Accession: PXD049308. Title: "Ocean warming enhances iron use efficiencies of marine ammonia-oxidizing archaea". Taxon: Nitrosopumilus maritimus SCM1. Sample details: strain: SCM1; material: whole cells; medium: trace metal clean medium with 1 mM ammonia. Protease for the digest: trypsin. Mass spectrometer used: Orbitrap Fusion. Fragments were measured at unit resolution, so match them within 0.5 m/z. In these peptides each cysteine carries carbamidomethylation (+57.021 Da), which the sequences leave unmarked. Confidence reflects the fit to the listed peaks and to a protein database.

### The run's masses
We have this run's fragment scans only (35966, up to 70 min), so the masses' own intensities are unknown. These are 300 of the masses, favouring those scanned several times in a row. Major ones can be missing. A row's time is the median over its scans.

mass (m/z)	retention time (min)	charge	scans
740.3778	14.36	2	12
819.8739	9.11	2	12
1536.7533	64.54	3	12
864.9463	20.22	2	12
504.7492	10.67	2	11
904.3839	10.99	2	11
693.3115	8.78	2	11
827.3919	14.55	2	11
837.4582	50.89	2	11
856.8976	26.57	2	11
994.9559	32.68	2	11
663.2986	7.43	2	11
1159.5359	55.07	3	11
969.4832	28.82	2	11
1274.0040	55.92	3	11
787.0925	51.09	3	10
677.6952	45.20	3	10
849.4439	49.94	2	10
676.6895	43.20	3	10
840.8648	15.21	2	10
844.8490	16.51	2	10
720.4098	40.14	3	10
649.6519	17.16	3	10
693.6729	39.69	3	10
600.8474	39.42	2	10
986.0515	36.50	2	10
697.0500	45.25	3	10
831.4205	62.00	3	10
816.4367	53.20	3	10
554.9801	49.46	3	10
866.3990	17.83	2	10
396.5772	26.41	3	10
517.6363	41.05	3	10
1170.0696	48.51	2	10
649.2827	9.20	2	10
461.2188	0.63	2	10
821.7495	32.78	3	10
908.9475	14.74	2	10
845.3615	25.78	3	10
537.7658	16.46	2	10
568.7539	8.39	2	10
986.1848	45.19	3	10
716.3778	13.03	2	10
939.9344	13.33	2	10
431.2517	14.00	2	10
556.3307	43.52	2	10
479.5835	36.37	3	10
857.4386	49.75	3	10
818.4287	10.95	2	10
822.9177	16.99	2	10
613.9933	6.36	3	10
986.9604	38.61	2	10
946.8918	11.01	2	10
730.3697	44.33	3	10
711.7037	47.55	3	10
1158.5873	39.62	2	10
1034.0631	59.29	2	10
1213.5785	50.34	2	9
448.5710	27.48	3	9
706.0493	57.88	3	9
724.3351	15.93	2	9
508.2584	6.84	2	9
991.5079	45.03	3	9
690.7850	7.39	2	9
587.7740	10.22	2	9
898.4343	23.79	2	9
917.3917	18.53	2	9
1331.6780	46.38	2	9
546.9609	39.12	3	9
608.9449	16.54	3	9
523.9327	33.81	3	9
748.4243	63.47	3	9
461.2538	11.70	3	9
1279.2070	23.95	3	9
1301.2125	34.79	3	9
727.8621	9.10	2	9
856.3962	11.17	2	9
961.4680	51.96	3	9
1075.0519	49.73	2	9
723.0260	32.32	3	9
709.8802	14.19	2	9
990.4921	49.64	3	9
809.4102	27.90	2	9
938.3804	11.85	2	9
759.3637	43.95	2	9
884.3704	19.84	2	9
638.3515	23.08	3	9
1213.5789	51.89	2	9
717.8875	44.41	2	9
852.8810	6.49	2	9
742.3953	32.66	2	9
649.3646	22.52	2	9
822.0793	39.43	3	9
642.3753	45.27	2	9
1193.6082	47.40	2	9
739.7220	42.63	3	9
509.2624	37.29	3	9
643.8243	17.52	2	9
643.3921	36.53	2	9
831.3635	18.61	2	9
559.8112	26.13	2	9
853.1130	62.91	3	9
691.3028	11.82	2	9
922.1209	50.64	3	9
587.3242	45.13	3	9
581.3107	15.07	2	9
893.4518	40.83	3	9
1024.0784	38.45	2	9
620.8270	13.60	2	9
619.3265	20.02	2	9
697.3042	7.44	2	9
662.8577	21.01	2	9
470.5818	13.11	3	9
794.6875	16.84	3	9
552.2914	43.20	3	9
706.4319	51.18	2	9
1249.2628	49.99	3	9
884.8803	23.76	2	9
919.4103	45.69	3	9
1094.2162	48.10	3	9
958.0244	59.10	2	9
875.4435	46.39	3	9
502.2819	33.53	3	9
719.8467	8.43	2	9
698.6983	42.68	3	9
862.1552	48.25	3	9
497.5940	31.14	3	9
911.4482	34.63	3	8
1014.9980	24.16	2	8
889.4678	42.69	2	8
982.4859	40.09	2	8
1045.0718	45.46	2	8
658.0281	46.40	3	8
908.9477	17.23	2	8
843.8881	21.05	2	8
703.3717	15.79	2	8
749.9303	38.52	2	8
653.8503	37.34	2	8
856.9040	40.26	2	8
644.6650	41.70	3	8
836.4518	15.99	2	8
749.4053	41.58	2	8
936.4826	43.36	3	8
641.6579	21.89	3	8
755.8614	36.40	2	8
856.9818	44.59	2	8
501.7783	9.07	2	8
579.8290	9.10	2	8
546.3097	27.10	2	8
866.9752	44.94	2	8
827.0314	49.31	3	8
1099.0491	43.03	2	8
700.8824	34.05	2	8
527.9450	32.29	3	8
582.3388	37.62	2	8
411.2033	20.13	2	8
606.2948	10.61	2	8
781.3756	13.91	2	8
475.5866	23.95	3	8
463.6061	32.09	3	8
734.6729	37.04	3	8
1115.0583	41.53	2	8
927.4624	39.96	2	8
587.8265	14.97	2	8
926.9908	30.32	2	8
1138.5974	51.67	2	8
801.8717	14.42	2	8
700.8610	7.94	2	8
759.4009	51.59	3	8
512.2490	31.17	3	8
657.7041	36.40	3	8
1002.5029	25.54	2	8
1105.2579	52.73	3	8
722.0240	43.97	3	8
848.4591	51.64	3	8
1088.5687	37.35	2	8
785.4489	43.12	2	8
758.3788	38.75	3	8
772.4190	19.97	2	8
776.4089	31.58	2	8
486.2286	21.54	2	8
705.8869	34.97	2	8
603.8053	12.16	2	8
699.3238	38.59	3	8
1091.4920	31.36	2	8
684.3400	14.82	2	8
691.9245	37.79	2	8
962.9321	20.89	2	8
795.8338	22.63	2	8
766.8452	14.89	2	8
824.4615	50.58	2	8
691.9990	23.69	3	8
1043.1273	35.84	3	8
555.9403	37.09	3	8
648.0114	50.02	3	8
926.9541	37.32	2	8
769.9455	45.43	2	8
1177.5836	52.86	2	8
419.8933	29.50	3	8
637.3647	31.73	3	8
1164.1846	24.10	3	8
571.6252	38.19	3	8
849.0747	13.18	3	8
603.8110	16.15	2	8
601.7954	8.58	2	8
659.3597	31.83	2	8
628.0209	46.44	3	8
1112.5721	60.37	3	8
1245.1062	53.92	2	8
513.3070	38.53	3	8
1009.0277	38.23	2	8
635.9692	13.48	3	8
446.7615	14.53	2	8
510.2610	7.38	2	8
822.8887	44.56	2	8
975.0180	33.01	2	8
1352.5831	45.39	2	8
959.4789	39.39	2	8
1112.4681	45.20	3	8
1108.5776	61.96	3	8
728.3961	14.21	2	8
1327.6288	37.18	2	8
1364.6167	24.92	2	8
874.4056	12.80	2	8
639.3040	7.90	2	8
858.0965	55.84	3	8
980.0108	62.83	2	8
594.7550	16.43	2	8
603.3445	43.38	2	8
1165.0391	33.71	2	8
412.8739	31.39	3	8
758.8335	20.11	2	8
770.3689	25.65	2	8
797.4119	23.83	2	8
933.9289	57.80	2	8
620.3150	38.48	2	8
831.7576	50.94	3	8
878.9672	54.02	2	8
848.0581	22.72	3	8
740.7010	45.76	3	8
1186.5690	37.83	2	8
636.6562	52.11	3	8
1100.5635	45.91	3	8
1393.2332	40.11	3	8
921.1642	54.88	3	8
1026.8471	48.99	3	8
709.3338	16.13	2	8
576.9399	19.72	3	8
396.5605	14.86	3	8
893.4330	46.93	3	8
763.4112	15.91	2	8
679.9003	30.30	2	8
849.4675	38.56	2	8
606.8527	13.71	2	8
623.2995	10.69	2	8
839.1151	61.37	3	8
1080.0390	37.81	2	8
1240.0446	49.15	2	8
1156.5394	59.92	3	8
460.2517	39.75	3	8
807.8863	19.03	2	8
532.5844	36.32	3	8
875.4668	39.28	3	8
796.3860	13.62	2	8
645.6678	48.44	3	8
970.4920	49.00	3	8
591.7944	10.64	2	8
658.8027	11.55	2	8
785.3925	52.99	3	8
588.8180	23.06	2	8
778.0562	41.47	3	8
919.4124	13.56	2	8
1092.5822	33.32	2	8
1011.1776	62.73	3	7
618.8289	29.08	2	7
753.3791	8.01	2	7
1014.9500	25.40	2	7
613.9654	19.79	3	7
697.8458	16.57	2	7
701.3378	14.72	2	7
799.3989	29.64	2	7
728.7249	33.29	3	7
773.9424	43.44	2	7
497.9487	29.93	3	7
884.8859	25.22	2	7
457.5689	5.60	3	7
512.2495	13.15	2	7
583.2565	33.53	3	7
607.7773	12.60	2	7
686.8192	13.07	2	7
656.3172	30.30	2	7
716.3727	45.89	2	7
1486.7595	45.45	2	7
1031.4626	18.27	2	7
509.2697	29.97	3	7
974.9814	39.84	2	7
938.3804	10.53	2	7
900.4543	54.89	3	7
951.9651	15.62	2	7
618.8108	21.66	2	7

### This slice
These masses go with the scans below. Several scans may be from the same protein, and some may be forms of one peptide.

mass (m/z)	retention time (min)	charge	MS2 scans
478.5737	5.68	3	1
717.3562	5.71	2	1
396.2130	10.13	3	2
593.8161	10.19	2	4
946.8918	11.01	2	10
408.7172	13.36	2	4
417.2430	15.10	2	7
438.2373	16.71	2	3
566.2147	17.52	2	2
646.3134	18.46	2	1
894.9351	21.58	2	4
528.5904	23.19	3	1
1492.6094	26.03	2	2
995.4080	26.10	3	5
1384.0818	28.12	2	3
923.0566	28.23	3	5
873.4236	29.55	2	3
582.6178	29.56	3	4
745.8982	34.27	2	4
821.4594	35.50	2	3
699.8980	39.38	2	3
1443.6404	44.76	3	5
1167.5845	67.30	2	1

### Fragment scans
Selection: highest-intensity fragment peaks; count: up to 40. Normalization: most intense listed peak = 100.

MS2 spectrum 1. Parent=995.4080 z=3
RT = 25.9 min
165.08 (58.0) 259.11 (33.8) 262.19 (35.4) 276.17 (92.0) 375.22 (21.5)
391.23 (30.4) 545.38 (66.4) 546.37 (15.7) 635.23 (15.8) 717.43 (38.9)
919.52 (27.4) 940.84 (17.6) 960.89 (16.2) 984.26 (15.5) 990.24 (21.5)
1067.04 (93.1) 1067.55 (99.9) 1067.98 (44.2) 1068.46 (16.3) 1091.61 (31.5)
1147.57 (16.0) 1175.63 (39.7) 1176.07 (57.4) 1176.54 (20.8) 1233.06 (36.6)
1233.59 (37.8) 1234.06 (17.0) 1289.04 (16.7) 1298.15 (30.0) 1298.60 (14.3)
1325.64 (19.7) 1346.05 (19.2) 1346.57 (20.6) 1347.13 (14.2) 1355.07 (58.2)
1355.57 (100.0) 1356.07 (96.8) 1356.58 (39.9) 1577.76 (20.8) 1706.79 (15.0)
Candidate peptides: {"FQDEDGCPDTIEHDSFGDSDGDGIIDK": 0.99}
Assignments: 262.19 y2, 375.22 y3, 545.38 y5, 717.43 y7, 919.52 y9, 1091.61 y11, 1325.64 y13, 1577.76 y15, 1706.79 y16, 960.89 y18^2, 1067.04 y20^2, 1175.63 y22^2, 1233.06 y23^2, 1355.07 y25^2, 276.17 b2, 391.23 b3, 635.23 b5, 1346.05 y25-18^2, 259.11 b2-17, 546.37 y5 isotope

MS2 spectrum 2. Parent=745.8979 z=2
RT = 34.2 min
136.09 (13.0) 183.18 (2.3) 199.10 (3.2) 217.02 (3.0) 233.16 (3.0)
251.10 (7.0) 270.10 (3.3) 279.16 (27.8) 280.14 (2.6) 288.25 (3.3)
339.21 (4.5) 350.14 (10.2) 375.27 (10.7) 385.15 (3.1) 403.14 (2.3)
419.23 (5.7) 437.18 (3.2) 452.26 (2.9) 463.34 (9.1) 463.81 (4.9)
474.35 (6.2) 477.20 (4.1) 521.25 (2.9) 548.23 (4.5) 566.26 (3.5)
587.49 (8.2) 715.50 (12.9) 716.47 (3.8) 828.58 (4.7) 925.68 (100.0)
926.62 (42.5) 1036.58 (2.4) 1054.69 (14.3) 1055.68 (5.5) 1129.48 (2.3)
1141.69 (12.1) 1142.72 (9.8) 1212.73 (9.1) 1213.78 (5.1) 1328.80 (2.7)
Candidate peptides: {"YDASEPIQLVSLR": 0.99}
Assignments: 288.25 y2, 375.27 y3, 474.35 y4, 587.49 y5, 715.50 y6, 828.58 y7, 925.68 y8, 463.34 y8^2, 1054.69 y9, 1141.69 y10, 1212.73 y11, 279.16 b2, 350.14 b3, 437.18 b4, 566.26 b5, 1036.58 y9-18, 419.23 b4-18, 548.23 b5-18, 251.10 a2, 716.47 y6 isotope, 926.62 y8 isotope, 1055.68 y9 isotope, 1142.72 y10 isotope, 1213.78 y11 isotope

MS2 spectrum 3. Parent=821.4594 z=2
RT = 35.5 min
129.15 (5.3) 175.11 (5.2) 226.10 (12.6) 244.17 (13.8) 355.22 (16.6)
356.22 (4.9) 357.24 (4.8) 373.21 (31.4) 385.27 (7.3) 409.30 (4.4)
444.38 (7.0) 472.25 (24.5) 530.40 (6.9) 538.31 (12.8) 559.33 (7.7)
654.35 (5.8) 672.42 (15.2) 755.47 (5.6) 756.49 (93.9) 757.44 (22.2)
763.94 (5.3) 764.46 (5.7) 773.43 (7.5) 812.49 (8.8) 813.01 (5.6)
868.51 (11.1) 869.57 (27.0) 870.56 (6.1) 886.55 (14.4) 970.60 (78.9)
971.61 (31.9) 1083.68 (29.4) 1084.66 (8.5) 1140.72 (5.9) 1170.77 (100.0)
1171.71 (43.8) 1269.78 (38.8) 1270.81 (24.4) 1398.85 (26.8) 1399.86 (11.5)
Candidate peptides: {"DKEVSITIPEEILR": 0.99}
Assignments: 175.11 y1, 530.40 y4, 756.49 y6, 869.57 y7, 970.60 y8, 1083.68 y9, 1170.77 y10, 1269.78 y11, 1398.85 y12, 763.94 y13^2, 244.17 b2, 373.21 b3, 472.25 b4, 559.33 b5, 672.42 b6, 773.43 b7, 886.55 b8, 226.10 b2-18, 355.22 b3-18, 654.35 b6-18, 755.47 b7-18, 868.51 b8-18, 444.38 a4, 812.49 parent-18^2, 757.44 y6 isotope, 870.56 y7 isotope, 971.61 y8 isotope, 1084.66 y9 isotope, 1171.71 y10 isotope, 1270.81 y11 isotope, 1399.86 y12 isotope

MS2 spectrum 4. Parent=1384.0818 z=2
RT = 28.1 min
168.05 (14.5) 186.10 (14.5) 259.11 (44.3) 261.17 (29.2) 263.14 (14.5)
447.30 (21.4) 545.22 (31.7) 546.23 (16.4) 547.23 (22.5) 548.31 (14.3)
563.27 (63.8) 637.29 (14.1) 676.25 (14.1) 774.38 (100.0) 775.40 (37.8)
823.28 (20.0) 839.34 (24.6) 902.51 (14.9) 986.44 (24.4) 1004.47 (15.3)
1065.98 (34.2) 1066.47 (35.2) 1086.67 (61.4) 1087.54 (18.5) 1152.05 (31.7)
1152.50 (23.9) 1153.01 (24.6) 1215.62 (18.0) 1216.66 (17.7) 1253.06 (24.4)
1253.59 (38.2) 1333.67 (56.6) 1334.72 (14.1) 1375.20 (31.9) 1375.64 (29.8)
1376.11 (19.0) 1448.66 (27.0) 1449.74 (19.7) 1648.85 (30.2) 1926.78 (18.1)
Candidate peptides: {"FDSDGDGFYDSIDSCPSKPETWNK": 0.99}
Assignments: 261.17 y2, 447.30 y3, 548.31 y4, 774.38 y6, 902.51 y7, 1086.67 y9, 1333.67 y11, 1448.66 y12, 1648.85 y14, 1926.78 y16, 1066.47 y18^2, 1152.05 y20^2, 1253.06 y22^2, 263.14 b2, 637.29 b6, 1004.47 b9, 676.25 b7-18, 823.28 b8-18, 986.44 b9-18, 1375.20 parent-18^2, 775.40 y6 isotope, 1087.54 y9 isotope, 1334.72 y11 isotope, 1449.74 y12 isotope

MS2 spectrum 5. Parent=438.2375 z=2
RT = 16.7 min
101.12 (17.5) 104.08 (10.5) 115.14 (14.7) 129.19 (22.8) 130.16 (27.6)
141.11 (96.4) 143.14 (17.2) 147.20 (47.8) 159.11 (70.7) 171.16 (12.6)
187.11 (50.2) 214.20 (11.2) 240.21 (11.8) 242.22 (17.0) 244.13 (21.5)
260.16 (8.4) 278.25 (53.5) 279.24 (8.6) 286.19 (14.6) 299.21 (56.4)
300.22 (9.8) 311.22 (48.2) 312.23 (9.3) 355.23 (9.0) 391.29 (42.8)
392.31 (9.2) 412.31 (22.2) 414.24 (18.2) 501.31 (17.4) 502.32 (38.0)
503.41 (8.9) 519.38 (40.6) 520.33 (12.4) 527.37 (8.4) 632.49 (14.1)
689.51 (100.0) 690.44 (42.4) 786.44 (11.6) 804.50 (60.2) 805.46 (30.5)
Candidate peptides: {"ADGLQIMK": 0.99}
Assignments: 147.20 y1, 278.25 y2, 391.29 y3, 519.38 y4, 632.49 y5, 689.51 y6, 804.50 y7, 187.11 b2, 244.13 b3, 129.19 y1-18, 130.16 y1-17, 501.31 y4-18, 786.44 y7-18, 159.11 a2, 260.16 y2-18 or y4^2, 104.08 imm M, 392.31 y3 isotope, 520.33 y4 isotope, 690.44 y6 isotope, 805.46 y7 isotope

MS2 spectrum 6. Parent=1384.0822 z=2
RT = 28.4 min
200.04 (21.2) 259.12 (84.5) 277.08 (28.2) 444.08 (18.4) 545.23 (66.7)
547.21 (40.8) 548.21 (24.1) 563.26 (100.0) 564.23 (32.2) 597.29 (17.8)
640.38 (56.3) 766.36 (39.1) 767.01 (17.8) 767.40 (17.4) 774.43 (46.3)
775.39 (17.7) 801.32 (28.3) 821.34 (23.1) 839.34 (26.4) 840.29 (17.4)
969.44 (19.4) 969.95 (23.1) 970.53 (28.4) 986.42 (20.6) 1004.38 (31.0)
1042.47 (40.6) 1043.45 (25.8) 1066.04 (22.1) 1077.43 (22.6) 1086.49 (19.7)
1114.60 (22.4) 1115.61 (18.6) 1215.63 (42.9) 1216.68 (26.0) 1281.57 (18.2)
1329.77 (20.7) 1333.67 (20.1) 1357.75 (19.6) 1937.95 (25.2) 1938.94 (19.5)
The same precursor as scan 4 and at about the same time. The peaks in common include that scan's b9, y6, y9, y11 and y18^2.
Candidate peptides: {"FDSDGDGFYDSIDSCPSKPETWNK": 0.90}
Assignments: 774.43 y6, 1086.49 y9, 1333.67 y11, 1066.04 y18^2, 1004.38 b9, 1114.60 y19-18^2, 986.42 b9-18, 775.39 y6 isotope

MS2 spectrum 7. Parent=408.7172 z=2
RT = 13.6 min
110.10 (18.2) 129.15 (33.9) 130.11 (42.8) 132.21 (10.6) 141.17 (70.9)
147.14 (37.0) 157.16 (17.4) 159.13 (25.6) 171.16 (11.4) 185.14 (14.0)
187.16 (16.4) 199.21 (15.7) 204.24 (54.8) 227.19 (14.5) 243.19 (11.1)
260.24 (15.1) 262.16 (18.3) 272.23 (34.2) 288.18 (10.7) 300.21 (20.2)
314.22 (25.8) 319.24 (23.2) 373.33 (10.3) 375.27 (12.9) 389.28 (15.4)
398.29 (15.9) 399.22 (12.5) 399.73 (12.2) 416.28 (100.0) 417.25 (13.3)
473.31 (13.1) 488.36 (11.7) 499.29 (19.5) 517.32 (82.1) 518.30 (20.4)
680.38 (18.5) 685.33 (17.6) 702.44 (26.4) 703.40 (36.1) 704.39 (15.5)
Candidate peptides: {"IWTPDGK": 0.99}
Assignments: 147.14 y1, 204.24 y2, 319.24 y3, 416.28 y4, 517.32 y5, 703.40 y6, 300.21 b2, 129.15 y1-18, 130.11 y1-17, 187.16 y2-17, 398.29 y4-18, 499.29 y5-18, 272.23 a2, 373.33 a3, 399.73 parent-18^2, 159.13 imm W, 417.25 y4 isotope, 518.30 y5 isotope, 704.39 y6 isotope

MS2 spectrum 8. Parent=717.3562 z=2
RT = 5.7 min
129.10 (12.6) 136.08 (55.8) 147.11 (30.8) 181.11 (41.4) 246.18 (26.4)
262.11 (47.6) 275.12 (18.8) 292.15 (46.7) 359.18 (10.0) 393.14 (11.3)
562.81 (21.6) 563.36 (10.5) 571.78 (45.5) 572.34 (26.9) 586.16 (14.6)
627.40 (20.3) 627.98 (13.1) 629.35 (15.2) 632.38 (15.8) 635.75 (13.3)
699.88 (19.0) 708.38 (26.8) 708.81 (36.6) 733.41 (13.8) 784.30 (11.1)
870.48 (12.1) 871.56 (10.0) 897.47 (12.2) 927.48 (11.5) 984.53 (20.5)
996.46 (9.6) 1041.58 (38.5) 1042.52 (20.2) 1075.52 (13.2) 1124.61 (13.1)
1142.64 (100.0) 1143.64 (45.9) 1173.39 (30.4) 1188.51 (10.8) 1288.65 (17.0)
Candidate peptides: {"YQTGGGHTGSEIVK": 0.99}
Assignments: 147.11 y1, 246.18 y2, 359.18 y3, 632.38 y6, 733.41 y7, 870.48 y8, 927.48 y9, 984.53 y10, 1041.58 y11, 1142.64 y12, 571.78 y12^2, 292.15 b2, 393.14 b3, 1075.52 b11, 1188.51 b12, 129.10 y1-18, 1124.61 y12-18, 562.81 y12-18^2, 275.12 b2-17, 784.30 b8-18, 708.38 parent-18^2, 1042.52 y11 isotope, 1143.64 y12 isotope

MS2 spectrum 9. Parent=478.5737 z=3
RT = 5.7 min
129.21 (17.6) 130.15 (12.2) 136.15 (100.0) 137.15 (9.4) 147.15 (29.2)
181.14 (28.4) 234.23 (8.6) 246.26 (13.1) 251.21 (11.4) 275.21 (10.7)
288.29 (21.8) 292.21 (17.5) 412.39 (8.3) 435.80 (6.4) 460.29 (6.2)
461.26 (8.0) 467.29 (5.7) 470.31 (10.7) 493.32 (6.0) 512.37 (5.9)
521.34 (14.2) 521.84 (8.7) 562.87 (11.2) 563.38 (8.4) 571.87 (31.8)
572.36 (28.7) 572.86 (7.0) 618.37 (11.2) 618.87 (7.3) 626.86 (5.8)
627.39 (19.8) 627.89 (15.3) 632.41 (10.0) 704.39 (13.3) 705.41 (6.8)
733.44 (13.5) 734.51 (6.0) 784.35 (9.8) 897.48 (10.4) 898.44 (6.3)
Same neutral mass as scan 8, at another charge and at about the same time. The peaks in common include scan 8's b2, y1, y2, y6, y7 and y12^2.
Candidate peptides: {"YQTGGGHTGSEIVK": 0.99}
Assignments: 147.15 y1, 246.26 y2, 288.29 y5^2, 632.41 y6, 733.44 y7, 435.80 y8^2, 521.34 y11^2, 571.87 y12^2, 292.21 b2, 129.21 y1-18, 470.31 y4-18, 512.37 y11-18^2, 562.87 y12-18^2, 626.86 y13-18^2, 275.21 b2-17, 784.35 b8-18, 136.15 imm Y, 734.51 y7 isotope

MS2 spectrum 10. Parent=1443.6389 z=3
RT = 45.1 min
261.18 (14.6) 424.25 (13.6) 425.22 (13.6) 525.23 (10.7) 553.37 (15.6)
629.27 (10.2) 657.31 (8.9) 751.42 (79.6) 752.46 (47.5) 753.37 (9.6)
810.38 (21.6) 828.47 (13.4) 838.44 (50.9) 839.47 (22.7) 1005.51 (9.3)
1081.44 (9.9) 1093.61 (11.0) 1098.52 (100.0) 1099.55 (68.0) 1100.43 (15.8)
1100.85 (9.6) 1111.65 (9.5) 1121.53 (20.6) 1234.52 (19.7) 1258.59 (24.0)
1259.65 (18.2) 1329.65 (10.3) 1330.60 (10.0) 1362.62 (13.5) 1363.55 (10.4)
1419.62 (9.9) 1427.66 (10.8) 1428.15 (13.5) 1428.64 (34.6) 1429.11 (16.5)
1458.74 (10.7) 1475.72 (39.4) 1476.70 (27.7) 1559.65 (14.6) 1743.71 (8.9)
Candidate peptides: {"FQDSDGCPDVLQLPISGDADGDGLLNANDACPYSPETYNK": 0.90}
Assignments: 261.18 y2, 424.25 y3, 525.23 y4, 751.42 y6, 838.44 y7, 1098.52 y9, 1258.59 y10, 1329.65 y11, 1743.71 y15, 810.38 b7, 1121.53 b10, 1234.52 b11, 1362.62 b12, 1475.72 b13, 1081.44 y9-17, 1458.74 b13-17, 1427.66 y27^2 or y12-17, 752.46 y6 isotope, 839.47 y7 isotope, 1099.55 y9 isotope, 1259.65 y10 isotope, 1330.60 y11 isotope, 1363.55 b12 isotope, 1476.70 b13 isotope

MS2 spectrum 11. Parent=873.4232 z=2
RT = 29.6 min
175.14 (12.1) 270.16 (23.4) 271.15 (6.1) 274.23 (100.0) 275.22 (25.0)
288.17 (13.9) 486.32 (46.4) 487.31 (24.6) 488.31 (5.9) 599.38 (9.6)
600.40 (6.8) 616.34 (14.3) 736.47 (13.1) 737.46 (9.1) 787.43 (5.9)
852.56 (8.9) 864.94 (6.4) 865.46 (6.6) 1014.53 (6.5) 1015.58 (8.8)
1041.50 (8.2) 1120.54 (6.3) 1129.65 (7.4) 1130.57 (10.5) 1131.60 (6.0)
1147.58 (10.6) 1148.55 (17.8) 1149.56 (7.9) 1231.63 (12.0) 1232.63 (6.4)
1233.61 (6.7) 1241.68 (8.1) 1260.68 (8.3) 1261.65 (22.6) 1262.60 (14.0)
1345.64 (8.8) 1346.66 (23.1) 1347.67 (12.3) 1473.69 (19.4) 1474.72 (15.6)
Candidate peptides: {"SSLLDTDYDHIPDVR": 0.99}
Assignments: 274.23 y2, 486.32 y4, 736.47 y6, 1014.53 y8, 1345.64 y11, 288.17 b3, 1147.58 b10, 1260.68 b11, 270.16 b3-18, 175.14 b2 or y1, 599.38 y5 or b6-18

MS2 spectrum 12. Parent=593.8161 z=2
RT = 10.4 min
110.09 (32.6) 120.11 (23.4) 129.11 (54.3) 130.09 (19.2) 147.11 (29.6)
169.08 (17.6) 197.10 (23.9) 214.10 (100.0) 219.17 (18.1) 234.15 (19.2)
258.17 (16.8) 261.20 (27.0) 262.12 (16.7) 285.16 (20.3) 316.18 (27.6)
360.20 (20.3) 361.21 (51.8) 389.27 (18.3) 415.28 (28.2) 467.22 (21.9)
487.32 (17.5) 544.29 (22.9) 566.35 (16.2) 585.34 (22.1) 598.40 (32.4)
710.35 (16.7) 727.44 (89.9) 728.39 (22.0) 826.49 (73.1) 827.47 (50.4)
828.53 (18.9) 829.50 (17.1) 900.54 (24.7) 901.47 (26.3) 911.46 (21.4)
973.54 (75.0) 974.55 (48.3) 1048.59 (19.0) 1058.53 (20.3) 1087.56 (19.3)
Candidate peptides: {"VNFVETHVNK": 0.99}
Assignments: 147.11 y1, 261.20 y2, 360.20 y3, 598.40 y5, 727.44 y6, 826.49 y7, 973.54 y8, 487.32 y8^2, 1087.56 y9, 544.29 y9^2, 214.10 b2, 361.21 b3, 129.11 y1-18, 710.35 y6-17, 197.10 b2-17, 110.09 imm H, 120.11 imm F, 728.39 y6 isotope, 974.55 y8 isotope

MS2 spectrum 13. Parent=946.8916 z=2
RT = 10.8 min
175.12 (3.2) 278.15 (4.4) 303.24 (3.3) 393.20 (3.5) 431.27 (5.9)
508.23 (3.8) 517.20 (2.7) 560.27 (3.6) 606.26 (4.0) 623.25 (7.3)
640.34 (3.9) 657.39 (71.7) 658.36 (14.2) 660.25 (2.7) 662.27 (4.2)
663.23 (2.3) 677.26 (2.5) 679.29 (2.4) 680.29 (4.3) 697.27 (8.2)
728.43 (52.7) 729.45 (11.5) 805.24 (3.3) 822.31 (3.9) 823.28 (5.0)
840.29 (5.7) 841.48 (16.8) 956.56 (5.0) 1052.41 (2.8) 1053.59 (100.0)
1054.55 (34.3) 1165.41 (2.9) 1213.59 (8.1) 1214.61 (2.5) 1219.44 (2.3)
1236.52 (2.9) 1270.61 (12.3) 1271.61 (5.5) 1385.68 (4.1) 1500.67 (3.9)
Candidate peptides: {"YNDDDGCPDIAPEQQR": 0.99}
Assignments: 175.12 y1, 303.24 y2, 431.27 y3, 560.27 y4, 657.39 y5, 728.43 y6, 841.48 y7, 956.56 y8, 1053.59 y9, 1213.59 y10, 1270.61 y11, 1385.68 y12, 1500.67 y13, 278.15 b2, 393.20 b3, 508.23 b4, 623.25 b5, 680.29 b6, 840.29 b7, 1052.41 b9, 1165.41 b10, 1236.52 b11, 640.34 y5-17, 606.26 b5-17, 662.27 b6-18, 822.31 b7-18, 823.28 b7-17, 1219.44 b11-17, 658.36 y5 isotope, 729.45 y6 isotope, 1054.55 y9 isotope, 1214.61 y10 isotope, 1271.61 y11 isotope

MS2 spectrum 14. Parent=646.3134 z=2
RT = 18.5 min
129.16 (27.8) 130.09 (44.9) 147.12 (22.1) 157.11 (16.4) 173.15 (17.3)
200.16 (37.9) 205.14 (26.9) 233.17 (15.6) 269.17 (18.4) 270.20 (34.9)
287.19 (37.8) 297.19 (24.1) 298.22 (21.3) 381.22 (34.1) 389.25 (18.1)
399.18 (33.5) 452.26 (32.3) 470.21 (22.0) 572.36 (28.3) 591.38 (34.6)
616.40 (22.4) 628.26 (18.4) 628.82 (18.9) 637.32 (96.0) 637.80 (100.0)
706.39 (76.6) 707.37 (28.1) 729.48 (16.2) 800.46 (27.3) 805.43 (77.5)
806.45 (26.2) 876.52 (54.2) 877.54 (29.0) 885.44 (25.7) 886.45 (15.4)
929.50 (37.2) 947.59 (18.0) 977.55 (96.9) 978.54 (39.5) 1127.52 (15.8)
Candidate peptides: {"QWTAVDSDIEK": 0.99}
Assignments: 147.12 y1, 389.25 y3, 591.38 y5, 706.39 y6, 805.43 y7, 876.52 y8, 977.55 y9, 129.16 y1-18, 297.19 b2-18, 399.18 b3-17, 470.21 b4-17, 885.44 b8-18, 1127.52 b10-18, 287.19 a2, 637.80 parent-18^2, 707.37 y6 isotope, 806.45 y7 isotope, 877.54 y8 isotope, 978.54 y9 isotope

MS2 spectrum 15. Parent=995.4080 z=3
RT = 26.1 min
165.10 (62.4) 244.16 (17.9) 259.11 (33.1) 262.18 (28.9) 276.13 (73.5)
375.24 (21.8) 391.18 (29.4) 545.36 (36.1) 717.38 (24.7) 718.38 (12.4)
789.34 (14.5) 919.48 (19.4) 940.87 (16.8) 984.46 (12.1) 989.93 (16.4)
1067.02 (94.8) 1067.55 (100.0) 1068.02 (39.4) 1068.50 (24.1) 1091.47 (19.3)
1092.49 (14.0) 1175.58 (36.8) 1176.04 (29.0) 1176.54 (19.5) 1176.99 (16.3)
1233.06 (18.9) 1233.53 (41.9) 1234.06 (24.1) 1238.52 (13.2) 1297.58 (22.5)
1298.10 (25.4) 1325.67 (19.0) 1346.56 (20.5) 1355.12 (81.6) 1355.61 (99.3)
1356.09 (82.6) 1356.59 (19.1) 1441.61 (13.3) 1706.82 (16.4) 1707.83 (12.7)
Same precursor as scan 1 and at about the same time. Recurring here: that scan's y9, y11, y13, y16, y20^2, y22^2, y23^2 and y25^2.
Candidate peptides: {"FQDEDGCPDTIEHDSFGDSDGDGIIDK": 0.99}
Assignments: 262.18 y2, 375.24 y3, 545.36 y5, 717.38 y7, 919.48 y9, 1091.47 y11, 1238.52 y12, 1325.67 y13, 789.34 y15^2, 1706.82 y16, 1067.02 y20^2, 1175.58 y22^2, 1233.06 y23^2, 1297.58 y24^2, 1355.12 y25^2, 276.13 b2, 391.18 b3, 244.16 y2-18, 259.11 b2-17, 718.38 y7 isotope, 1092.49 y11 isotope, 1707.83 y16 isotope

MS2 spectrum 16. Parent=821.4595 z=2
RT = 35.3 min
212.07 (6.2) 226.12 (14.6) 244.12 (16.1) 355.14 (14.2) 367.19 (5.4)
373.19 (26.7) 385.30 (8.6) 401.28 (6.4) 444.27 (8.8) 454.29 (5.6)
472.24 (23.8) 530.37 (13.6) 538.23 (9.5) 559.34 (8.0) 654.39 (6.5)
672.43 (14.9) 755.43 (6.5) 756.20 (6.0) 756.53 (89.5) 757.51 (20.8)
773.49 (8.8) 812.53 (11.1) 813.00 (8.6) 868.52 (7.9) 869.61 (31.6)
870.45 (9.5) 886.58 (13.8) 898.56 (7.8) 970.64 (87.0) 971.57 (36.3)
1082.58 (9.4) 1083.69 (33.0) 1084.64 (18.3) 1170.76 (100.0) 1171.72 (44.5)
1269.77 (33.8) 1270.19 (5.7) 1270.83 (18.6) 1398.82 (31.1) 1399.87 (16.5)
Same precursor as scan 3 and at about the same time. Shared peaks include that scan's y4, y6, y7, y8, y9, y10, y11 and y12.
Candidate peptides: {"DKEVSITIPEEILR": 0.99}
Assignments: 401.28 y3, 530.37 y4, 756.53 y6, 869.61 y7, 970.64 y8, 1083.69 y9, 1170.76 y10, 1269.77 y11, 1398.82 y12, 244.12 b2, 373.19 b3, 472.24 b4, 559.34 b5, 672.43 b6, 773.49 b7, 886.58 b8, 226.12 b2-18, 355.14 b3-18, 454.29 b4-18, 654.39 b6-18, 755.43 b7-18, 868.52 b8-18, 444.27 a4, 812.53 parent-18^2, 757.51 y6 isotope, 870.45 y7 isotope, 971.57 y8 isotope, 1084.64 y9 isotope, 1171.72 y10 isotope, 1399.87 y12 isotope

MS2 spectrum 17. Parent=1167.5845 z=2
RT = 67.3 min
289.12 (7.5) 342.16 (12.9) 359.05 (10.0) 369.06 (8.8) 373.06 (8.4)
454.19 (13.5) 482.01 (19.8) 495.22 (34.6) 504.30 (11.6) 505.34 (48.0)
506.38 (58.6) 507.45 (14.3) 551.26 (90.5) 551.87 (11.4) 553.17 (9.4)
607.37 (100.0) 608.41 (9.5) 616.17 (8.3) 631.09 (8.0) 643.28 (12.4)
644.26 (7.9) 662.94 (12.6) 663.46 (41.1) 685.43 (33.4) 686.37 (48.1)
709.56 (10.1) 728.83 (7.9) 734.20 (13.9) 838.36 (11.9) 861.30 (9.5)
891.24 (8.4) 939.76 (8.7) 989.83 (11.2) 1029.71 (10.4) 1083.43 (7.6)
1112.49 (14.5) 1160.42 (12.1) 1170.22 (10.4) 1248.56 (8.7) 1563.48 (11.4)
Candidate peptides: {"TMYVFSTLDGNGMIVKSIDGGK selected as M+1": 0.40, "LGGNWETISKVSKYYQDAFK": 0.05}
Assignments, taking the likeliest candidate: 553.17 y11^2, 495.22 b4, 359.05 y4-17, 686.37 y7-18, 1029.71 y10-18

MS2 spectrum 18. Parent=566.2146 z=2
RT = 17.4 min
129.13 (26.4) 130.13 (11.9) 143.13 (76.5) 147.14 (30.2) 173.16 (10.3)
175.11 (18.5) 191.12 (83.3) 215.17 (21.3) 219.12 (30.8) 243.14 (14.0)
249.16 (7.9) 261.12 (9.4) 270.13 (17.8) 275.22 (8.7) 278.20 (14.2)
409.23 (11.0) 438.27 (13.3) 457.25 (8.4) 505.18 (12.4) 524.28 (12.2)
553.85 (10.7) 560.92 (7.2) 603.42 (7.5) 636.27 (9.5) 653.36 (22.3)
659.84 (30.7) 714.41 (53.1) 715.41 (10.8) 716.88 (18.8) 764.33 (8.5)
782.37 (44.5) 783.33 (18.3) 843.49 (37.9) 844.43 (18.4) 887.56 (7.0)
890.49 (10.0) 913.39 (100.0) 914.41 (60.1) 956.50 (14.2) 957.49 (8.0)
Candidate peptides: {"SMMEEDMMK": 0.99}
Assignments: 147.14 y1, 278.20 y2, 409.23 y3, 524.28 y4, 653.36 y5, 782.37 y6, 913.39 y7, 457.25 y7^2, 219.12 b2, 129.13 y1-18, 261.12 y2-17, 636.27 y5-17, 764.33 y6-18, 191.12 a2, 783.33 y6 isotope, 914.41 y7 isotope

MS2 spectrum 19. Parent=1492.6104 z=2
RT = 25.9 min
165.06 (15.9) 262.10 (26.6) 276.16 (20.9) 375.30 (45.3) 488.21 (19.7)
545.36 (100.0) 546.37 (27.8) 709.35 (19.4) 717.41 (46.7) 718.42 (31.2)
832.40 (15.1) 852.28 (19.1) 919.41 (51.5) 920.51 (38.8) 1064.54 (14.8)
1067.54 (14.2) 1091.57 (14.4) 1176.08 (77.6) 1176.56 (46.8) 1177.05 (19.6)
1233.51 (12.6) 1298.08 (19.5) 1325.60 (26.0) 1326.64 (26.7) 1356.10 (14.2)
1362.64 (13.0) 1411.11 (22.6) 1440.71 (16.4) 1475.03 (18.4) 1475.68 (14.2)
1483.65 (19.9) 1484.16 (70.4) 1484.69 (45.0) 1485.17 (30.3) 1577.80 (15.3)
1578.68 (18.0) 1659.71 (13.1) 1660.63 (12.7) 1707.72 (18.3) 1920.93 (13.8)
The same neutral mass as scan 1, in a different charge state and at about the same time. Shared peaks include scan 1's y2, y3, y5, y7, y9, y11, y13 and y15.
Candidate peptides: {"FQDEDGCPDTIEHDSFGDSDGDGIIDK": 0.99}
Assignments: 262.10 y2, 375.30 y3, 488.21 y4, 545.36 y5, 717.41 y7, 832.40 y8, 919.41 y9, 1091.57 y11, 1325.60 y13, 1440.71 y14, 1577.80 y15, 1920.93 y18, 276.16 b2, 852.28 b7, 1064.54 b9, 1659.71 b14, 1483.65 parent-18^2, 546.37 y5 isotope, 920.51 y9 isotope, 1326.64 y13 isotope, 1578.68 y15 isotope, 1660.63 b14 isotope

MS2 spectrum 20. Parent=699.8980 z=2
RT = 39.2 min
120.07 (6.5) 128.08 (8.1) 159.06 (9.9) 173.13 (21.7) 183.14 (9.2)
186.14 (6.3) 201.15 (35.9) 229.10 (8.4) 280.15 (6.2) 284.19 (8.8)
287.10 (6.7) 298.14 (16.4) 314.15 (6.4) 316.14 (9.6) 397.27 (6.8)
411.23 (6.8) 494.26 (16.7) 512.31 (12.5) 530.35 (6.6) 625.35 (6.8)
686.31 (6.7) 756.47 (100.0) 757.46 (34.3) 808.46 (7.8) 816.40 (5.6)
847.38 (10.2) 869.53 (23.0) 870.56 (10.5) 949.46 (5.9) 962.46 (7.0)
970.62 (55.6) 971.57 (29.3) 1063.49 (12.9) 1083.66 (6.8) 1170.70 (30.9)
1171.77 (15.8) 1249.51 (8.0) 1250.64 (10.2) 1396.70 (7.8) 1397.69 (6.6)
Against scan 3, the neutral mass is about 243.12 Da lighter. Recurring here: that scan's y6, y8 and y10. Moved by the same mass: that scan's b4 to 229.10 (b2 here), b5 to 316.14 (b3 here).
Candidate peptides: {"EVSITIPEEILR": 0.99}
Assignments: 756.47 y6, 970.62 y8, 1170.70 y10, 229.10 b2, 316.14 b3, 298.14 b3-18, 411.23 b4-18, 625.35 b6-18, 201.15 a2, 512.31 b5-18 or y4-18, 869.53 y7 or b8, 757.46 y6 isotope, 971.57 y8 isotope, 1171.77 y10 isotope

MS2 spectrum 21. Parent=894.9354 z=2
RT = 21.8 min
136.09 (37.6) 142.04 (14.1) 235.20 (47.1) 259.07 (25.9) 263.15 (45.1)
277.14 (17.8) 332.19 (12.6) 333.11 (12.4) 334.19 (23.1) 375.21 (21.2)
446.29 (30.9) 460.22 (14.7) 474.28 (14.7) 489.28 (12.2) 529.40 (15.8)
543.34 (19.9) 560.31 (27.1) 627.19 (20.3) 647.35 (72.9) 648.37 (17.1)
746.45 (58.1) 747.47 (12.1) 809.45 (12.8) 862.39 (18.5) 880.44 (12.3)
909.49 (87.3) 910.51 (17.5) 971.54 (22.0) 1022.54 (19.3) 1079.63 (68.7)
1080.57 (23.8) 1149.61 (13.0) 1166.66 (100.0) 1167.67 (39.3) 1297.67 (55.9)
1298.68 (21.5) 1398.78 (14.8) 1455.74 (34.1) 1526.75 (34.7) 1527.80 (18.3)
Candidate peptides: {"VYAGTMSGLYVSNNQGK": 0.99}
Assignments: 332.19 y3, 446.29 y4, 560.31 y5, 647.35 y6, 746.45 y7, 909.49 y8, 1022.54 y9, 1079.63 y10, 1166.66 y11, 1297.67 y12, 1398.78 y13, 1455.74 y14, 1526.75 y15, 263.15 b2, 334.19 b3, 880.44 b9, 543.34 y5-17, 1149.61 y11-17, 474.28 b5-18, 862.39 b9-18, 235.20 a2, 136.09 imm Y, 648.37 y6 isotope, 747.47 y7 isotope, 910.51 y8 isotope, 1080.57 y10 isotope, 1167.67 y11 isotope, 1298.68 y12 isotope, 1527.80 y15 isotope

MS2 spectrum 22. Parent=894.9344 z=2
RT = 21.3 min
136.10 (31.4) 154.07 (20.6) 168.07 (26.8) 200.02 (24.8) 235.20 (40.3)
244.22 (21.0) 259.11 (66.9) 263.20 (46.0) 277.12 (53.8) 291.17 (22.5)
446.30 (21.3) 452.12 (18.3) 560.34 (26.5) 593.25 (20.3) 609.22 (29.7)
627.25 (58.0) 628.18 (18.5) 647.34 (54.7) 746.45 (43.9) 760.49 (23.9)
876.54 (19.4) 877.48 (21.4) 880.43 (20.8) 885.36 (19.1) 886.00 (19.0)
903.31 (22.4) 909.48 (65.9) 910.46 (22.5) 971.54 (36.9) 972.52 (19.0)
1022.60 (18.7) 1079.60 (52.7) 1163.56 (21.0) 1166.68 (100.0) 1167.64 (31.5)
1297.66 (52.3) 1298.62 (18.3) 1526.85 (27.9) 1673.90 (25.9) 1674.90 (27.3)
Same precursor as scan 21. The peaks in common include that scan's y6, y7, y8, y9, y10, y11, y12 and y15.
Candidate peptides: {"VYAGTMSGLYVSNNQGK": 0.99}
Assignments: 446.30 y4, 560.34 y5, 647.34 y6, 746.45 y7, 909.48 y8, 1022.60 y9, 1079.60 y10, 1166.68 y11, 1297.66 y12, 1526.85 y15, 263.20 b2, 880.43 b9, 235.20 a2, 886.00 parent-18^2, 136.10 imm Y, 910.46 y8 isotope, 1167.64 y11 isotope, 1298.62 y12 isotope

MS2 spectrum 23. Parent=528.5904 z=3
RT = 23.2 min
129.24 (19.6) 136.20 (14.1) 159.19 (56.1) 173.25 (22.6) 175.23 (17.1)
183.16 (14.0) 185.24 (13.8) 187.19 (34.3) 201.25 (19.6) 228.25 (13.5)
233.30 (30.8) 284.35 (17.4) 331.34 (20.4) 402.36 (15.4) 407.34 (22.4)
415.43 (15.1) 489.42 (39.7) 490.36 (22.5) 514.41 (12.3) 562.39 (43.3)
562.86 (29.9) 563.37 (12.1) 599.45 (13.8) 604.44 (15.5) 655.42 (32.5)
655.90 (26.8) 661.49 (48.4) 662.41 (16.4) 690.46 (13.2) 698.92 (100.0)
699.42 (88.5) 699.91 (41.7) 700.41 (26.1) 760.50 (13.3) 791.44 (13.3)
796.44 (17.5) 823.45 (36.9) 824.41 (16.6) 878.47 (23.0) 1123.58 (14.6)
Candidate peptides: {"EAFLGSTSNYVMHK": 0.99}
Assignments: 284.35 y2, 415.43 y3, 514.41 y4, 791.44 y6, 878.47 y7, 1123.58 y10, 562.39 y10^2, 201.25 b2, 129.24 y1-18, 183.16 b2-18, 173.25 a2, 136.20 imm Y

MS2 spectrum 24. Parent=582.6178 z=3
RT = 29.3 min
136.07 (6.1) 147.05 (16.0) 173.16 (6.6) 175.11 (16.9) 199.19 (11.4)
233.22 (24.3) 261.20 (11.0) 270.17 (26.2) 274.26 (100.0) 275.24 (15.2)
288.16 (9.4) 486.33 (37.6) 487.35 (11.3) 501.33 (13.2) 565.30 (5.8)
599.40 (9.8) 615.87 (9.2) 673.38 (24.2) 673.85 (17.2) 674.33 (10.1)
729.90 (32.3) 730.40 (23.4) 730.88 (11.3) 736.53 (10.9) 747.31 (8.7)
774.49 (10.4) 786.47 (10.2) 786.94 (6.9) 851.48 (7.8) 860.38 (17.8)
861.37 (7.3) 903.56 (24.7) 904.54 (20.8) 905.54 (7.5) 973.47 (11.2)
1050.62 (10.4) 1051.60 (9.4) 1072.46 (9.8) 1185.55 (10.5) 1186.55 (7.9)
The same neutral mass as scan 11, in a different charge state and at about the same time. Shared peaks include that scan's b3, y2, y4 and y6.
Candidate peptides: {"SSLLDTDYDHIPDVR": 0.99}
Assignments: 274.26 y2, 486.33 y4, 599.40 y5, 736.53 y6, 851.48 y7, 615.87 y10^2, 673.38 y11^2, 729.90 y12^2, 288.16 b3, 270.17 b3-18, 147.05 a2, 175.11 b2 or y1, 786.47 y13^2 or b14^2, 136.07 imm Y, 487.35 y4 isotope

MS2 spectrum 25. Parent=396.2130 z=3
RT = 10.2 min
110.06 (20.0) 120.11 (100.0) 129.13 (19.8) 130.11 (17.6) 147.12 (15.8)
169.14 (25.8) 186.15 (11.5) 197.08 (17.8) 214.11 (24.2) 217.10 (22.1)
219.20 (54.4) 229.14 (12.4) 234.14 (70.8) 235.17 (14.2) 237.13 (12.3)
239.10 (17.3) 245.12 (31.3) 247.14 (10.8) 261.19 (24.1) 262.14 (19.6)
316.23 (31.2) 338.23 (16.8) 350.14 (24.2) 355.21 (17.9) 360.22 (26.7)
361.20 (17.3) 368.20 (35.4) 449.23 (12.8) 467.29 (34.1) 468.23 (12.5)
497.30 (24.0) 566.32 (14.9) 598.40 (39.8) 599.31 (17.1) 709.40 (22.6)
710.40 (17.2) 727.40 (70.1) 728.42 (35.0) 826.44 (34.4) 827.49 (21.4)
Same neutral mass as scan 12, at another charge and at about the same time. The peaks in common include scan 12's b2, y1, y2, y3, y5, y6 and y7.
Candidate peptides: {"VNFVETHVNK": 0.99}
Assignments: 147.12 y1, 261.19 y2, 360.22 y3, 497.30 y4, 598.40 y5, 727.40 y6, 826.44 y7, 214.11 b2, 129.13 y1-18, 709.40 y6-18, 355.21 y6-18^2, 197.08 b2-17, 186.15 a2, 110.06 imm H, 120.11 imm F, 599.31 y5 isotope, 728.42 y6 isotope

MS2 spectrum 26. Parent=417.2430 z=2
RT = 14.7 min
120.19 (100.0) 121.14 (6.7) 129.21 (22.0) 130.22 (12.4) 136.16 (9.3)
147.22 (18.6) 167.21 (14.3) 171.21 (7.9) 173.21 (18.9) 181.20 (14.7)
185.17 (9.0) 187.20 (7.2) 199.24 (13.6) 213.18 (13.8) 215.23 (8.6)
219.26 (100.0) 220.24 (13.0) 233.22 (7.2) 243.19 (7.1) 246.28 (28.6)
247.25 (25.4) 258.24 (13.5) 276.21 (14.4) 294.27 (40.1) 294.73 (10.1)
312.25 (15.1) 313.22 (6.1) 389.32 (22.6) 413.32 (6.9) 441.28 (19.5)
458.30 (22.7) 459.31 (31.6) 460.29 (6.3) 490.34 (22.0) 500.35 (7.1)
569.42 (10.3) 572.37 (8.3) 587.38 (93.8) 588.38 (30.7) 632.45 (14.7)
Candidate peptides: {"FVPTLEK": 0.99}
Assignments: 147.22 y1, 276.21 y2, 389.32 y3, 490.34 y4, 587.38 y5, 294.27 y5^2, 129.21 y1-18, 258.24 y2-18, 569.42 y5-18, 219.26 a2, 588.38 y5 isotope

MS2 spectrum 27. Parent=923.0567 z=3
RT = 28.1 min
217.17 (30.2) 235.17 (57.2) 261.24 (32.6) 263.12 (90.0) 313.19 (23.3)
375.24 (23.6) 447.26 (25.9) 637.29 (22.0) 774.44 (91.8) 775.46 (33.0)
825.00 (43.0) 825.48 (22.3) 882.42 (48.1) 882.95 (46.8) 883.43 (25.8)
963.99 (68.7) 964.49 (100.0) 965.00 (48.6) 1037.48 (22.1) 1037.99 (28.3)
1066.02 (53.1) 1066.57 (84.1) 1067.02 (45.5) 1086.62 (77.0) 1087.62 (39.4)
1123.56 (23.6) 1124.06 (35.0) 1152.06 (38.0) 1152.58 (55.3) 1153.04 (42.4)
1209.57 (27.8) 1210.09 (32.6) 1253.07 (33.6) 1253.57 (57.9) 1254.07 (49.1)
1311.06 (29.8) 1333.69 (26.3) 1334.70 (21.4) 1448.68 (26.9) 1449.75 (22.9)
The same neutral mass as scan 4, at another charge and at about the same time. The peaks in common include scan 4's y3, y6, y9, y11, y12, y18^2, y20^2 and y22^2.
Candidate peptides: {"FDSDGDGFYDSIDSCPSKPETWNK": 0.99}
Assignments: 261.24 y2, 447.26 y3, 774.44 y6, 1086.62 y9, 1333.69 y11, 1448.68 y12, 825.00 y14^2, 882.42 y15^2, 963.99 y16^2, 1066.02 y18^2, 1123.56 y19^2, 1152.06 y20^2, 1209.57 y21^2, 1253.07 y22^2, 263.12 b2, 637.29 b6, 1254.07 b22^2, 235.17 a2, 775.46 y6 isotope, 1087.62 y9 isotope, 1334.70 y11 isotope, 1449.75 y12 isotope

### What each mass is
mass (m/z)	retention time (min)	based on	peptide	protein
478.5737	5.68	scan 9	YQTGGGHTGSEIVK	UspA domain protein (A9A3W4)
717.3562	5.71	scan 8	YQTGGGHTGSEIVK	UspA domain protein (A9A3W4)
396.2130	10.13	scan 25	VNFVETHVNK	Peptidyl-prolyl cis-trans isomerase (A9A2U9)
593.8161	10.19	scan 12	VNFVETHVNK	Peptidyl-prolyl cis-trans isomerase (A9A2U9)
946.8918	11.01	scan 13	YNDDDGCPDIAPEQQR	Thrombospondin type 3 repeat (A9A4W8)
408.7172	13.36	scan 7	IWTPDGK	Blue (Type 1) copper domain protein (A9A4P7)
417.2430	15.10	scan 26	FVPTLEK	Peptidyl-prolyl cis-trans isomerase (A9A2U9)
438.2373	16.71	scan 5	ADGLQIMK	Peptidyl-prolyl cis-trans isomerase (A9A2U9)
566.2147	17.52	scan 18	SMMEEDMMK	Blue (Type 1) copper domain protein (A9A4P7)
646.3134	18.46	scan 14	QWTAVDSDIEK	Glycosyl hydrolase BNR repeat-containing protein (A9A1P1)
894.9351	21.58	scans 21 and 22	VYAGTMSGLYVSNNQGK	Glycosyl hydrolase BNR repeat-containing protein (A9A1P1)
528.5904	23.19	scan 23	EAFLGSTSNYVMHK	UspA domain protein (A9A3W4)
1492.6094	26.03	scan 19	FQDEDGCPDTIEHDSFGDSDGDGIIDK	Thrombospondin type 3 repeat (A9A4W8)
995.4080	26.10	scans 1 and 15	FQDEDGCPDTIEHDSFGDSDGDGIIDK	Thrombospondin type 3 repeat (A9A4W8)
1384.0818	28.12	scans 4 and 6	FDSDGDGFYDSIDSCPSKPETWNK	Thrombospondin type 3 repeat (A9A4W8)
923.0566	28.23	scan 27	FDSDGDGFYDSIDSCPSKPETWNK	Thrombospondin type 3 repeat (A9A4W8)
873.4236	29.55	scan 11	SSLLDTDYDHIPDVR	Thrombospondin type 3 repeat (A9A4W8)
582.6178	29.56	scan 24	SSLLDTDYDHIPDVR	Thrombospondin type 3 repeat (A9A4W8)
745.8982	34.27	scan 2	YDASEPIQLVSLR	Blue (Type 1) copper domain protein (A9A4P7)
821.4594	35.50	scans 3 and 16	DKEVSITIPEEILR	Peptidyl-prolyl cis-trans isomerase (A9A2U9)
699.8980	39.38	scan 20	EVSITIPEEILR	Peptidyl-prolyl cis-trans isomerase (A9A2U9)
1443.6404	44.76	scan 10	FQDSDGCPDVLQLPISGDADGDGLLNANDACPYSPETYNK	Thrombospondin type 3 repeat (A9A4W8)
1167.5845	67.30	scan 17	TMYVFSTLDGNGMIVKSIDGGK selected as M+1 (only a guess)	Glycosyl hydrolase BNR repeat-containing protein (A9A1P1), if the peptide is right

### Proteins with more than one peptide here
- Scans 1, 4, 6, 10, 11, 13, 15, 19, 24 and 27: 5 peptides of Thrombospondin type 3 repeat (Nmar_1526, A9A4W8). These scans cover residues 259-298, 437-451, 464-490 and 647-686 of its 722 residues.
- Scans 2, 7 and 18: 3 peptides of Blue (Type 1) copper domain protein (Nmar_1129, A9A4P7). These scans cover residues 216-228, 240-246 and 296-304 of its 454 residues.
- Scans 3, 5, 12, 16, 20, 25 and 26: 5 peptides of Peptidyl-prolyl cis-trans isomerase (Nmar_1730, A9A2U9). These scans cover residues 182-203 and 213-229 of its 248 residues.
- Scans 8, 9 and 23: 2 peptides of UspA domain protein (Nmar_1768, A9A3W4). These scans cover residues 83-96 and 118-131 of its 140 residues.
- Scans 14, 21 and 22: 2 peptides of Glycosyl hydrolase BNR repeat-containing protein (Nmar_1660, A9A1P1). These scans cover residues 192-219 of its 322 residues. Scan 17 may belong here too.